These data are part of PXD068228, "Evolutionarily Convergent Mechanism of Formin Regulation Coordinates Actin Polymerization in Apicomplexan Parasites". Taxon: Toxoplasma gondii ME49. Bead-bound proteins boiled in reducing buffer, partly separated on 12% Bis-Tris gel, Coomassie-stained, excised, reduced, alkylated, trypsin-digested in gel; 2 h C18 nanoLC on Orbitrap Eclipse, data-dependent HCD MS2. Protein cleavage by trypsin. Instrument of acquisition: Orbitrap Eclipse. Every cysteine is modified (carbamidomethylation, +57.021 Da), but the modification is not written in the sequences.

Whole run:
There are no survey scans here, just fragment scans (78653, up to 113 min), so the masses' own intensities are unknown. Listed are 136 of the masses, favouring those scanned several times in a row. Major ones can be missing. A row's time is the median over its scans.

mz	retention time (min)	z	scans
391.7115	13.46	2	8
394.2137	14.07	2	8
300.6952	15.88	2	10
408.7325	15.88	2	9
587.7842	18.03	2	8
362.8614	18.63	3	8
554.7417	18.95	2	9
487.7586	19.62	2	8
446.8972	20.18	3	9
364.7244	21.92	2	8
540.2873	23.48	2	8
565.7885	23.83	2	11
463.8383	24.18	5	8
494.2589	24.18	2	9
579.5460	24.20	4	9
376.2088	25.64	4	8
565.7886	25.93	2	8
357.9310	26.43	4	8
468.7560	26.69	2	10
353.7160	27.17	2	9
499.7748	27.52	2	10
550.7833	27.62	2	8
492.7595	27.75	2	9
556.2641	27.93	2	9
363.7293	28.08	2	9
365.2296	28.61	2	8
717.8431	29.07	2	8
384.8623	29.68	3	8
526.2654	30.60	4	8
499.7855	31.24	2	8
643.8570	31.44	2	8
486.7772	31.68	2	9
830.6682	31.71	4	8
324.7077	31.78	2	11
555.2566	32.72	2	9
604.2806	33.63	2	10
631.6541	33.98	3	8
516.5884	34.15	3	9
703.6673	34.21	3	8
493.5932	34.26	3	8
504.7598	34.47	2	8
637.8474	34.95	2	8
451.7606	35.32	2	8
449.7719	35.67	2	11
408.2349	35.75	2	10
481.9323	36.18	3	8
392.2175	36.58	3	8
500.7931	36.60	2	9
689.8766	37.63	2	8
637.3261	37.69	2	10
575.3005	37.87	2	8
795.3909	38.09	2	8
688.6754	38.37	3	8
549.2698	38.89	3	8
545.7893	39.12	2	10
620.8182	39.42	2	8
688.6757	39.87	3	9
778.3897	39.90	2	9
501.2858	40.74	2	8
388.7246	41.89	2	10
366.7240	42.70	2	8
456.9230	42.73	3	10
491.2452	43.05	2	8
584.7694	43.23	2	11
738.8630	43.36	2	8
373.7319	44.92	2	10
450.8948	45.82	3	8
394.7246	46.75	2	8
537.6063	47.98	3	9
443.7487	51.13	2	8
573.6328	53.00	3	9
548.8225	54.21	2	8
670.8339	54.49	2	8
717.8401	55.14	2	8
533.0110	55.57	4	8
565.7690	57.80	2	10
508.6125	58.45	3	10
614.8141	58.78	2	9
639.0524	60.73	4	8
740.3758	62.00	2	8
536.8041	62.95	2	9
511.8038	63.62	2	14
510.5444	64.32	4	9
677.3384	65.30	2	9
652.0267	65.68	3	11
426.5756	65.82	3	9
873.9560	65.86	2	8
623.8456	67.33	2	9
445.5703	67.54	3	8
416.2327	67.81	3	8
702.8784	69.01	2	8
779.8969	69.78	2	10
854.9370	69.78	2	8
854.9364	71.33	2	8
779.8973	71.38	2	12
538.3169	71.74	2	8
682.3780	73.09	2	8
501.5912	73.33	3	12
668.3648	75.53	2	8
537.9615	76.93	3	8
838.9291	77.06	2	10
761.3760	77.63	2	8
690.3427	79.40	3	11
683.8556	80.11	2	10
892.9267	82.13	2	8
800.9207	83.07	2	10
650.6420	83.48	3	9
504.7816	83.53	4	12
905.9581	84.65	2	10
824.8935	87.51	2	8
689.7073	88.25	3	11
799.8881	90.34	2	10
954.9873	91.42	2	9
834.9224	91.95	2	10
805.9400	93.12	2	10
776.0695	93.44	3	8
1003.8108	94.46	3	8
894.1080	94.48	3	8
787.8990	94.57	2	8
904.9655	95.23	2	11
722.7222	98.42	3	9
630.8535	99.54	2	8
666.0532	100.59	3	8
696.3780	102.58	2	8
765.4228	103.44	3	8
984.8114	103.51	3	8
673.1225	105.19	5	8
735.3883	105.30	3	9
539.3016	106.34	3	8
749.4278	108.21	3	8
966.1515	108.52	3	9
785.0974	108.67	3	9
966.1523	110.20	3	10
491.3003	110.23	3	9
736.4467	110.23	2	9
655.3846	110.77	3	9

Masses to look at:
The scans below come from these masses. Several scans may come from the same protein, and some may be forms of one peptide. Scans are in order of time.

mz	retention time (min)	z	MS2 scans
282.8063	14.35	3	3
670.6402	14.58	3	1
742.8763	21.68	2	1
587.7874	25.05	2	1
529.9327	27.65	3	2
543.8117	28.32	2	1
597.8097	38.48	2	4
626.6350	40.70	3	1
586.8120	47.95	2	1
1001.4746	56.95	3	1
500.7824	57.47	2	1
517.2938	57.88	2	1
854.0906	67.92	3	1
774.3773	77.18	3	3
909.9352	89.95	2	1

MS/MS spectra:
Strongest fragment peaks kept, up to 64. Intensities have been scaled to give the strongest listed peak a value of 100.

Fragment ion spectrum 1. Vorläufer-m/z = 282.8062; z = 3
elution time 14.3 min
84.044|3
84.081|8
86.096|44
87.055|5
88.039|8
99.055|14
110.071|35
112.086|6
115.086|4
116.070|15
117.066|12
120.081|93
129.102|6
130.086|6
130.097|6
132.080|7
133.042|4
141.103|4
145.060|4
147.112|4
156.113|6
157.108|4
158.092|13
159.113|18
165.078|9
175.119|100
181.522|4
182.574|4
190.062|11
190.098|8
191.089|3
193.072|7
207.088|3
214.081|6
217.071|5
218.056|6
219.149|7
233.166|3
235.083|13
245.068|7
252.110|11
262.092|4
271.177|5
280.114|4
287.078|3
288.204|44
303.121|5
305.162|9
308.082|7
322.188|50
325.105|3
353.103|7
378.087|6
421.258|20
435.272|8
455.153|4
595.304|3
Labelled peaks: no ion series assigned
What it could be: unidentified

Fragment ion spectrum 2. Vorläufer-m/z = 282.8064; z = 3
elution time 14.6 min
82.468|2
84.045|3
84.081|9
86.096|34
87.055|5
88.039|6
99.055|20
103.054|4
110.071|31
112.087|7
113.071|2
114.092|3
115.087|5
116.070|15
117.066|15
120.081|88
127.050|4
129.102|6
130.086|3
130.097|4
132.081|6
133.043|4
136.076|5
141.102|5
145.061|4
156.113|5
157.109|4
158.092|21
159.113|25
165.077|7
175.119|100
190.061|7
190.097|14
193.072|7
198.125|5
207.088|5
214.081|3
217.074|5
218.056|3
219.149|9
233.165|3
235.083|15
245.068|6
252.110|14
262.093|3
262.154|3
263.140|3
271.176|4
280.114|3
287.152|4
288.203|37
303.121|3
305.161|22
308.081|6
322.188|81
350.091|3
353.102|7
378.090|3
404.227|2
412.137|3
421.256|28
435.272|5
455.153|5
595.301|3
Labelled peaks: no ion series assigned
What it could be: not identified

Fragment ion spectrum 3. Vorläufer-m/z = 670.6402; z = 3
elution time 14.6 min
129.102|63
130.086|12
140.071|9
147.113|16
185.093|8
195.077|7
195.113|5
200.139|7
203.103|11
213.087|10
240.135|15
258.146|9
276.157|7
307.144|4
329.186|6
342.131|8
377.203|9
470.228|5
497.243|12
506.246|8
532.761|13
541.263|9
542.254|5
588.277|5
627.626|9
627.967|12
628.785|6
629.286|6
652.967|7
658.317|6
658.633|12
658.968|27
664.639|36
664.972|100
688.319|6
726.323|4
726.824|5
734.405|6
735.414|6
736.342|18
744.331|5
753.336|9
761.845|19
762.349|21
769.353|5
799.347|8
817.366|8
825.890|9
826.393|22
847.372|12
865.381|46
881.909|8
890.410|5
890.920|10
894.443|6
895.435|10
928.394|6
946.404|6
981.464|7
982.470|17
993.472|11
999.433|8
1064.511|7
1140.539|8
Labelled peaks:
y1-H2O: 129.102
y1-NH3: 130.086
y1: 147.113
internal-KA: 200.139
a2: 203.103
b2-H2O: 213.087
y2-H2O: 258.146
y2: 276.157
b3-H2O: 342.131
y3: 377.203
b4-H2O: 470.228
y8++: 497.243
y4: 506.246
y9++: 532.761
b5-H2O: 541.263
b5-NH3: 542.254
y10-H2O++: 588.277
y16+++: 627.626
b11-H2O++: 628.785
b11-NH3++: 629.286
parent-H2O+++: 664.639
parent-NH3+++: 664.972
b6: 688.319
y12++: 726.323
y12++ iso1: 726.824
y6: 736.342
b13-NH3++: 744.331
y13-NH3++: 753.336
y13++: 761.845
y13++ iso1: 762.349
b7-H2O: 799.347
b7: 817.366
y14++: 825.890
y7-H2O: 847.372
y7: 865.381
y15-NH3++: 881.909
y15++: 890.410
b8-H2O: 928.394
b8: 946.404
y8: 993.472
b9-H2O: 999.433
y9: 1064.511
What it could be:
#1 ETEKAEEEAKETEETEK, very high
Protein: CW-type Zinc Finger protein (TGME49_221200, S8GJC2)

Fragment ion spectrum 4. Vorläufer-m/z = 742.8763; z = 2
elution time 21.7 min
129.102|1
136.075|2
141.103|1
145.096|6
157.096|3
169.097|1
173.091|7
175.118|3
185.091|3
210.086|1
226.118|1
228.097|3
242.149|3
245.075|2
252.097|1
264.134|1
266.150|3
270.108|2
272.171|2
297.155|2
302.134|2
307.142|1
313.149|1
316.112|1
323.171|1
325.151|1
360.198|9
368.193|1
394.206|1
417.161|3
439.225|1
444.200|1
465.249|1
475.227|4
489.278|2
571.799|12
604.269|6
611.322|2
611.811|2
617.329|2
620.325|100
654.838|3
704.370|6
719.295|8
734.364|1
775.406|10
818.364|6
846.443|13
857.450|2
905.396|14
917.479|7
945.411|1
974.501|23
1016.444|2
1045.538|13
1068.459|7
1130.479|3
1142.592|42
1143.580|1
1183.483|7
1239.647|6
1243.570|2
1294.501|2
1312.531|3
Labelled peaks:
internal-PA-CO: 141.103
internal-SP-CO: 157.096
internal-PA: 169.097
y1: 175.118
internal-SP: 185.091
internal-PAG: 226.118
b3-H2O: 228.097
internal-PPA: 266.150
internal-PAGA: 297.155
internal-PPAG: 323.171
b4-H2O: 325.151
internal-PAGAA: 368.193
internal-PPAGA: 394.206
internal-PPAGAA: 465.249
y4: 489.278
y12++: 571.799
y13-H2O++: 611.322
y13-NH3++: 611.811
y13++: 620.325
y14-H2O++: 654.838
y6: 704.370
parent-NH3++: 734.364
y7: 775.406
y8: 846.443
y9: 917.479
y10: 974.501
y11: 1045.538
y12: 1142.592
y13: 1239.647
What it could be:
#1 ASSPPAGAAASQSLNR, very high
Protein: CW-type Zinc Finger protein (TGME49_221200, S8GJC2)

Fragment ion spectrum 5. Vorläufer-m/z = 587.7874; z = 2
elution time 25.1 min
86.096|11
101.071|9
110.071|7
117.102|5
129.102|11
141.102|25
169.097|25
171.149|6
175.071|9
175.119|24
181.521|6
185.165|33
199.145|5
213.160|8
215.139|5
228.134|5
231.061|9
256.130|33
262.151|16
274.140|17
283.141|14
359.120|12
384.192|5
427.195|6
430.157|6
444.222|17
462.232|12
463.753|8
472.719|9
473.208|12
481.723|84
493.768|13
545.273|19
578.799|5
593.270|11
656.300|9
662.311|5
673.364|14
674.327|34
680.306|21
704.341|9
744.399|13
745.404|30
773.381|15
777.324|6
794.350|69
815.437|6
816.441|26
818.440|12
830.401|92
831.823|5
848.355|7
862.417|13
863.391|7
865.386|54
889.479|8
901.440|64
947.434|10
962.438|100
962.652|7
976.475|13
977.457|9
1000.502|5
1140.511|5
Labelled peaks:
b2: 175.071
y1: 175.119
internal-VAG: 228.134
b3-H2O: 256.130
b3: 274.140
b5-H2O: 384.192
y4-NH3: 427.195
y4: 444.222
y5: 545.273
y6-H2O: 656.300
y7: 773.381
y8: 830.401
y9: 901.440
y10: 1000.502
What it could be:
#1 SSVAGVETPGDR, very high
Protein: CW-type Zinc Finger protein (TGME49_221200, S8GJC2)

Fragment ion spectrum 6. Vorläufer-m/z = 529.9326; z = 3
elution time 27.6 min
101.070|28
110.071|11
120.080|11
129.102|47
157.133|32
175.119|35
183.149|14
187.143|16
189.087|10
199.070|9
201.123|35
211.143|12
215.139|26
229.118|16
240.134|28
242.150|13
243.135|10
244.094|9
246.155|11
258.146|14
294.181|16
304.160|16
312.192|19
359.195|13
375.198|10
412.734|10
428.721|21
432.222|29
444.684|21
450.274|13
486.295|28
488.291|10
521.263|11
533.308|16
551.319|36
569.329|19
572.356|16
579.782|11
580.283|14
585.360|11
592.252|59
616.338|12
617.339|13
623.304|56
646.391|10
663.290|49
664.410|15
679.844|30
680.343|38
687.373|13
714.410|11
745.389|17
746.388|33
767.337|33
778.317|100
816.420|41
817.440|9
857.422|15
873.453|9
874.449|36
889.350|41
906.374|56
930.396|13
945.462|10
Labelled peaks:
immonium Q: 101.070
y1: 175.119
b2-H2O: 240.134
b2: 258.146
internal-PLT-H2O: 294.181
y2: 304.160
internal-PLT: 312.192
y3: 432.222
y7-H2O++: 444.684
b4-H2O: 450.274
b5-H2O: 551.319
b5: 569.329
y4: 592.252
y5: 663.290
b6-H2O: 664.410
y6: 778.317
y7-NH3: 889.350
y7: 906.374
What it could be:
#1 EKPLTIQDACQER, very high
Protein: Sulfite exporter TauE/SafE protein (TGME49_246178, S8EV39)

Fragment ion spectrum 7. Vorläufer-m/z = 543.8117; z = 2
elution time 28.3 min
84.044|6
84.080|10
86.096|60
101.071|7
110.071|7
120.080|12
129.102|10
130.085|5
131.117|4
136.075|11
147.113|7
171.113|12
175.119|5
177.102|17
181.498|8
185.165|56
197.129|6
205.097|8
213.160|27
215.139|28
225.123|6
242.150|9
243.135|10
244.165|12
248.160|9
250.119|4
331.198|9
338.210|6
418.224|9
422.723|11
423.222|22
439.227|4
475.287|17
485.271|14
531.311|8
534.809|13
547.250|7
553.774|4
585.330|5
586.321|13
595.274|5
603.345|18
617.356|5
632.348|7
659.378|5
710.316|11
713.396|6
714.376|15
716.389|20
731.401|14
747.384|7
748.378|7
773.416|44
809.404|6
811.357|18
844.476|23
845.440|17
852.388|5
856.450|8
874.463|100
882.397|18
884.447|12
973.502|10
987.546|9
Labelled peaks:
immonium K-NH3: 84.080
immonium L/I: 86.096
y1-H2O: 129.102
y1-NH3: 130.085
y1: 147.113
a2: 185.165
internal-LT-H2O: 197.129
b2: 213.160
internal-LT: 215.139
internal-GAL: 242.150
y2: 244.165
y3: 331.198
b6: 485.271
y5: 531.311
parent-H2O++: 534.809
y7: 659.378
y8: 716.389
y9: 773.416
y10-H2O: 856.450
y10: 874.463
y11: 987.546
What it could be:
#1 VLTGGGALSSPK, very high
Protein: CW-type Zinc Finger protein (TGME49_221200, S8GJC2)

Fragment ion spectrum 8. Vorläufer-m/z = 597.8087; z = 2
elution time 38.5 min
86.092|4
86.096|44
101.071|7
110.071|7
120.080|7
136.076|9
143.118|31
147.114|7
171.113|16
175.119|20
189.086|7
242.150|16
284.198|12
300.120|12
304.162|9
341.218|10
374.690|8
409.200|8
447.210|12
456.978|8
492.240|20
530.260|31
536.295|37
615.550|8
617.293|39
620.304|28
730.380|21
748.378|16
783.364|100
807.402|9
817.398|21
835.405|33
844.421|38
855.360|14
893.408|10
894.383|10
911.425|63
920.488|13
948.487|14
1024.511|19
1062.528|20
Labelled peaks:
immonium L/I: 86.096
immonium Q: 101.071
immonium Y: 136.076
a2: 143.118
b2: 171.113
y1: 175.119
internal-LQ: 242.150
b3: 284.198
y7-H2O++: 447.210
y4: 492.240
y5: 620.304
y6: 783.364
y7-H2O: 893.408
y7: 911.425
y8: 1024.511
What it could be:
#1 GLLQYQTESR, very high
Protein: Sulfite exporter TauE/SafE protein (TGME49_246178, S8EV39)
Probable co-eluting peptide: RHLEPDSINISPEER [z=3] - y2 304.162, y4 530.260, b4 536.295, y5 617.293, y6 730.380, b6 748.378, b7 835.405, y7 844.421, b8 948.487

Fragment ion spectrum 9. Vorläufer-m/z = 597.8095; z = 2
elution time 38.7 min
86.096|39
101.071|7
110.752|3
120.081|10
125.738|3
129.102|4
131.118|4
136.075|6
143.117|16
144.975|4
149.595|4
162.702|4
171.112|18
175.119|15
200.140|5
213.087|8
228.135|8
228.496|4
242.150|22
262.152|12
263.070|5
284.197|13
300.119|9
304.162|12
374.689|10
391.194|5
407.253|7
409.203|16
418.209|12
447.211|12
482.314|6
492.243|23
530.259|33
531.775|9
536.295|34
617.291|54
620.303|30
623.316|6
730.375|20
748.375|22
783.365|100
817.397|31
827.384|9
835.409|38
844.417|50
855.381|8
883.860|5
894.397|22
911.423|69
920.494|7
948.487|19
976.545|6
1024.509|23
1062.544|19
Same precursor as scan 8 and at about the same time. Shared peaks include scan 8's b2, b3, y1, y4, y5, y6, y7 and y8.
Labelled peaks:
immonium L/I: 86.096
immonium Q: 101.071
immonium Y: 136.075
a2: 143.117
b2: 171.112
y1: 175.119
internal-LQ: 242.150
y2: 262.152
b3: 284.197
y3: 391.194
y7-H2O++: 447.211
y4: 492.243
y5: 620.303
y6: 783.365
y7-NH3: 894.397
y7: 911.423
y8: 1024.509
What it could be:
#1 GLLQYQTESR, very high
Protein: Sulfite exporter TauE/SafE protein (TGME49_246178, S8EV39)
Probable co-eluting peptide: RHLEPDSINISPEER [z=3] - y2 304.162, b3 407.253, y4 530.259, b4 536.295, y5 617.291, y6 730.375, b6 748.375, b7 835.409, y7 844.417, b8 948.487

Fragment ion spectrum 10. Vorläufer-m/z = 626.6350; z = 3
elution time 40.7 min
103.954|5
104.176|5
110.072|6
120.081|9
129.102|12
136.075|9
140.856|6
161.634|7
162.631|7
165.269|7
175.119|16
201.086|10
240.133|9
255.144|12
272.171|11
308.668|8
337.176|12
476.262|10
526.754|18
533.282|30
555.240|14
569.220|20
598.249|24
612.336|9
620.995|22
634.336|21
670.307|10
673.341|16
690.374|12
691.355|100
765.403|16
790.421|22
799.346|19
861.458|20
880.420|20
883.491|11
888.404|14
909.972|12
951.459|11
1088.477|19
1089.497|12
Labelled peaks:
immonium F: 120.081
y1: 175.119
internal-AE: 201.086
y2-NH3: 255.144
y2: 272.171
y6-H2O++: 308.668
y7-H2O++: 337.176
y4: 476.262
y5: 533.282
y6: 634.336
b6-H2O: 670.307
y7-H2O: 673.341
y7: 691.355
y8: 790.421
b7-H2O: 799.346
y9: 861.458
b8: 888.404
b10: 1088.477
What it could be:
#1 ETEKAEEAEAVGTGGFPR, very high
Protein: CW-type Zinc Finger protein (TGME49_221200, S8GJC2)

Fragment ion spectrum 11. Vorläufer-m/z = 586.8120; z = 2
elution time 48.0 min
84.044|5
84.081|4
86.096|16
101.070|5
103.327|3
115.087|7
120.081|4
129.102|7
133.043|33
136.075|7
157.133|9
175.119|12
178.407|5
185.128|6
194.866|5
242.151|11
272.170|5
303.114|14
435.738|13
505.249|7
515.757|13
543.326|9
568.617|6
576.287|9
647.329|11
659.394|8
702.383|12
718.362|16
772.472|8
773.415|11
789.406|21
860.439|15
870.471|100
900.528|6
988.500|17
Labelled peaks:
immonium L/I: 86.096
a2: 157.133
y1: 175.119
b2: 185.128
b3: 242.151
y4: 505.249
y5: 576.287
y6: 647.329
y7: 718.362
y8: 789.406
y9: 860.439
y11: 988.500
What it could be:
#1 ALGAAAAAAGWSR, very high
Protein: CW-type Zinc Finger protein (TGME49_221200, S8GJC2)

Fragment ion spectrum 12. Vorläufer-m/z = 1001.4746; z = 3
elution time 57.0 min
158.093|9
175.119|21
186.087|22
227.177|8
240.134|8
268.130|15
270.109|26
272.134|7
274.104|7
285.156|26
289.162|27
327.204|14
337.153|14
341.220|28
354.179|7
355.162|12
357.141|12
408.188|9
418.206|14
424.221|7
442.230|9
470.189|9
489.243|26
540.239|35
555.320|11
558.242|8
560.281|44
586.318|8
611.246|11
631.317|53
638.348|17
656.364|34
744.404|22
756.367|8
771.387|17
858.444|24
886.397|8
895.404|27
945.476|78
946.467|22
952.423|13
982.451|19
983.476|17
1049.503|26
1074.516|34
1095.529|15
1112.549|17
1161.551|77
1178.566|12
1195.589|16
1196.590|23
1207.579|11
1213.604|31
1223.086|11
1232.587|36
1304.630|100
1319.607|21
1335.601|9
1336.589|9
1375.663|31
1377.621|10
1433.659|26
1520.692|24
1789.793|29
Labelled peaks:
a2: 158.093
y1: 175.119
b2: 186.087
b3-NH3: 268.130
internal-PGD: 270.109
y2-NH3: 272.134
internal-SAD: 274.104
b3: 285.156
y2: 289.162
internal-PTK: 327.204
b4-H2O: 354.179
b4-NH3: 355.162
internal-PGDS: 357.141
y3: 418.206
internal-DPTK: 442.230
y4: 489.243
b6-H2O: 540.239
y5: 560.281
y6: 631.317
internal-PTKDLT: 656.364
y7: 744.404
y8: 858.444
y19-H2O++: 886.397
y19++: 895.404
y9: 945.476
b10-NH3: 982.451
y10: 1074.516
b11-NH3: 1095.529
b11: 1112.549
y11: 1161.551
b12-H2O: 1195.589
b12-NH3: 1196.590
b12: 1213.604
y25++: 1223.086
y12: 1232.587
y13: 1319.607
y15: 1433.659
y16: 1520.692
y19: 1789.793
What it could be:
#1 QGVSADPTKDLTPGDSGGSASESNLAAAENR, very high
Protein: CW-type Zinc Finger protein (TGME49_221200, S8GJC2)

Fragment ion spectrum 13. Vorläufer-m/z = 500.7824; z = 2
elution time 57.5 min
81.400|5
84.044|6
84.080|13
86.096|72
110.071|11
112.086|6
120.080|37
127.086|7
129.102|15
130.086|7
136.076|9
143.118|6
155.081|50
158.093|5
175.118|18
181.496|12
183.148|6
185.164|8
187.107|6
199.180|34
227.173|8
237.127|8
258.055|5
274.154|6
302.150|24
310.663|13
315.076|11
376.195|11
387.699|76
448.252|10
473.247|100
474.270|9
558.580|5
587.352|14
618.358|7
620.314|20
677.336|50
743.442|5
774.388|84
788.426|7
Labelled peaks:
immonium L/I: 86.096
immonium R-NH3: 112.086
immonium F: 120.080
internal-PG-CO: 127.086
internal-PG: 155.081
y1-NH3: 158.093
y1: 175.118
a2: 199.180
b2: 227.173
y5++: 237.127
y6-NH3++: 302.150
y6++: 310.663
y4: 376.195
y8++: 387.699
y5: 473.247
y6: 620.314
y7: 677.336
y8: 774.388
What it could be:
#1 LLPGFPSGGR, very high
Protein: CW-type Zinc Finger protein (TGME49_221200, S8GJC2)

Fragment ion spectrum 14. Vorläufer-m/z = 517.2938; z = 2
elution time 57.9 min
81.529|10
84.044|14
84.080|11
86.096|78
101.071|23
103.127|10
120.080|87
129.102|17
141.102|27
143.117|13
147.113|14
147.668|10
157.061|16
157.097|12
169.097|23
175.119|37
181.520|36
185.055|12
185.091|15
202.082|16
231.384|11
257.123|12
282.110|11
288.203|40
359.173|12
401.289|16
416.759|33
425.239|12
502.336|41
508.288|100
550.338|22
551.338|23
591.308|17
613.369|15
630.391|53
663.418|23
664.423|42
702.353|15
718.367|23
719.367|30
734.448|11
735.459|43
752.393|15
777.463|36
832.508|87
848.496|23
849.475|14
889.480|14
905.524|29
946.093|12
Labelled peaks:
immonium Q-NH3: 84.044
immonium L/I: 86.096
a1: 101.071
immonium F: 120.080
y1: 175.119
b3: 257.123
y2: 288.203
y3: 401.289
y4: 502.336
parent-H2O++: 508.288
y5-NH3: 613.369
y5: 630.391
y6: 777.463
y7: 848.496
y8: 905.524
What it could be:
#1 QGAFQTLLR, very high
Protein: CW-type Zinc Finger protein (TGME49_221200, S8GJC2)

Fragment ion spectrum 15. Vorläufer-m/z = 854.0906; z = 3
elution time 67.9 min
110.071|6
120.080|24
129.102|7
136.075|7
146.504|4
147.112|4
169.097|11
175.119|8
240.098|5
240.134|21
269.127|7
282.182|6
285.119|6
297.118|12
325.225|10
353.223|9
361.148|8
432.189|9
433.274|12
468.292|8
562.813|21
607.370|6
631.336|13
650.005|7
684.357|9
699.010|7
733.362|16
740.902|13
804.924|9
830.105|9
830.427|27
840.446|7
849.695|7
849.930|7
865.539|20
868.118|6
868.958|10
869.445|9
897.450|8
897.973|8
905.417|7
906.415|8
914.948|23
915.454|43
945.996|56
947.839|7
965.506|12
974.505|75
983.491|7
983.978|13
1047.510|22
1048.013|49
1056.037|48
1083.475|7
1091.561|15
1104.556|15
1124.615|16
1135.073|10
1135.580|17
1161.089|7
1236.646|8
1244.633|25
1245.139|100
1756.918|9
Labelled peaks:
immonium F: 120.080
immonium Y: 136.075
y1: 175.119
internal-GPGG: 269.127
b4-H2O: 361.148
b5-H2O: 432.189
y8++: 433.274
y4: 468.292
y11++: 562.813
y5-NH3: 607.370
y14++: 684.357
y15++: 740.902
y16++: 804.924
y17++: 840.446
y8: 865.539
y18++: 868.958
y20++: 945.996
y21-H2O++: 965.506
y21++: 974.505
y22++: 1056.037
y23++: 1091.561
y11: 1124.615
y24++: 1135.073
y24++ iso1: 1135.580
What it could be:
#1 SGFSAYGPGGAQLAGDSGDGALRPVPR, very high
Protein: CW-type Zinc Finger protein (TGME49_221200, S8GJC2)

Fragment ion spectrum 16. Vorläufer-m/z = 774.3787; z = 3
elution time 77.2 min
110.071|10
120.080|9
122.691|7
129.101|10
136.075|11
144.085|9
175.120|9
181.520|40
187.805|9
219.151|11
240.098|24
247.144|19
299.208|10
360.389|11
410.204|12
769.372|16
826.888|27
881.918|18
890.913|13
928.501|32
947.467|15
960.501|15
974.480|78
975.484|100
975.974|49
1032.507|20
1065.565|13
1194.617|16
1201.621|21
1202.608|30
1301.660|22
Labelled peaks:
immonium H: 110.071
y1: 175.120
b2-H2O: 240.098
b4-H2O: 410.204
y14++: 769.372
y15++: 826.888
y16-H2O++: 881.918
y16++: 890.913
y9: 928.501
y17++: 947.467
y18++: 975.974
y19++: 1032.507
y10: 1065.565
y11: 1194.617
What it could be:
#1 EQLGIQDEDVEHGGLGWVSPR, very high
Protein: Sulfite exporter TauE/SafE protein (TGME49_246178, S8EV39)

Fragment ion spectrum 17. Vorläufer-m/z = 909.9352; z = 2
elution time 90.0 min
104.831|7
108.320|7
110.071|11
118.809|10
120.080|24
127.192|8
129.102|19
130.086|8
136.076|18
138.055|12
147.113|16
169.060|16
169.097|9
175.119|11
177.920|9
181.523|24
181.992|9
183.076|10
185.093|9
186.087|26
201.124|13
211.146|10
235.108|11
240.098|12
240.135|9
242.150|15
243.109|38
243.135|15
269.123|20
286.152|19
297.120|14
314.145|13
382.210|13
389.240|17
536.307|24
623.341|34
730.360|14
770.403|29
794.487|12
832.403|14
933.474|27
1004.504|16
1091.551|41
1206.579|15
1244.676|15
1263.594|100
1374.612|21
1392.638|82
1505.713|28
Labelled peaks:
immonium F: 120.080
y1-H2O: 129.102
y1-NH3: 130.086
immonium Y: 136.076
y1: 147.113
b2-NH3: 169.060
b2: 186.087
internal-AY: 235.108
internal-GAL: 242.150
b3: 243.109
internal-LE: 243.135
a4: 286.152
b4-NH3: 297.120
b4: 314.145
y3: 389.240
y4: 536.307
y5: 623.341
y6: 770.403
y7: 933.474
y8: 1004.504
y9: 1091.551
y10: 1206.579
y11: 1263.594
y12-H2O: 1374.612
y12: 1392.638
y13: 1505.713
What it could be:
#1 GQGALEGDSAYFSFLEK, very high
Protein: CW-type Zinc Finger protein (TGME49_221200, S8GJC2)

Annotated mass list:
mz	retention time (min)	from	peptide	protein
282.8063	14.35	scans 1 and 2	unknown	-
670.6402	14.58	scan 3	ETEKAEEEAKETEETEK	CW-type Zinc Finger protein (S8GJC2)
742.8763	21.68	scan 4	ASSPPAGAAASQSLNR	CW-type Zinc Finger protein (S8GJC2)
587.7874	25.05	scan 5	SSVAGVETPGDR	CW-type Zinc Finger protein (S8GJC2)
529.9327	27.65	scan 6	EKPLTIQDACQER	Sulfite exporter TauE/SafE protein (S8EV39)
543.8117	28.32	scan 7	VLTGGGALSSPK	CW-type Zinc Finger protein (S8GJC2)
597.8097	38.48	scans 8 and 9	GLLQYQTESR	Sulfite exporter TauE/SafE protein (S8EV39)
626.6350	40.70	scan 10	ETEKAEEAEAVGTGGFPR	CW-type Zinc Finger protein (S8GJC2)
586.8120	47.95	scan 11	ALGAAAAAAGWSR	CW-type Zinc Finger protein (S8GJC2)
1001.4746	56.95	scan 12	QGVSADPTKDLTPGDSGGSASESNLAAAENR	CW-type Zinc Finger protein (S8GJC2)
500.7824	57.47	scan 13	LLPGFPSGGR	CW-type Zinc Finger protein (S8GJC2)
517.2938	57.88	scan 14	QGAFQTLLR	CW-type Zinc Finger protein (S8GJC2)
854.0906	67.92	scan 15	SGFSAYGPGGAQLAGDSGDGALRPVPR	CW-type Zinc Finger protein (S8GJC2)
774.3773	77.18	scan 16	EQLGIQDEDVEHGGLGWVSPR	Sulfite exporter TauE/SafE protein (S8EV39)
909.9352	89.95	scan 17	GQGALEGDSAYFSFLEK	CW-type Zinc Finger protein (S8GJC2)

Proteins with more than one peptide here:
- Scans 3, 4, 5, 7, 10, 11, 12, 13, 14, 15 and 17: 11 peptides of CW-type Zinc Finger protein (TGME49_221200, S8GJC2). These scans cover residues 118-130, 180-188, 669-680, 918-933, 979-1007, 1498-1514, 1638-1655, 1936-1966, 2610-2619 and 2676-2702 of its 2794 residues.
- Scans 6, 8, 9 and 16: 3 peptides of Sulfite exporter TauE/SafE protein (TGME49_246178, S8EV39). These scans cover residues 25-34, 206-226 and 360-372 of its 380 residues.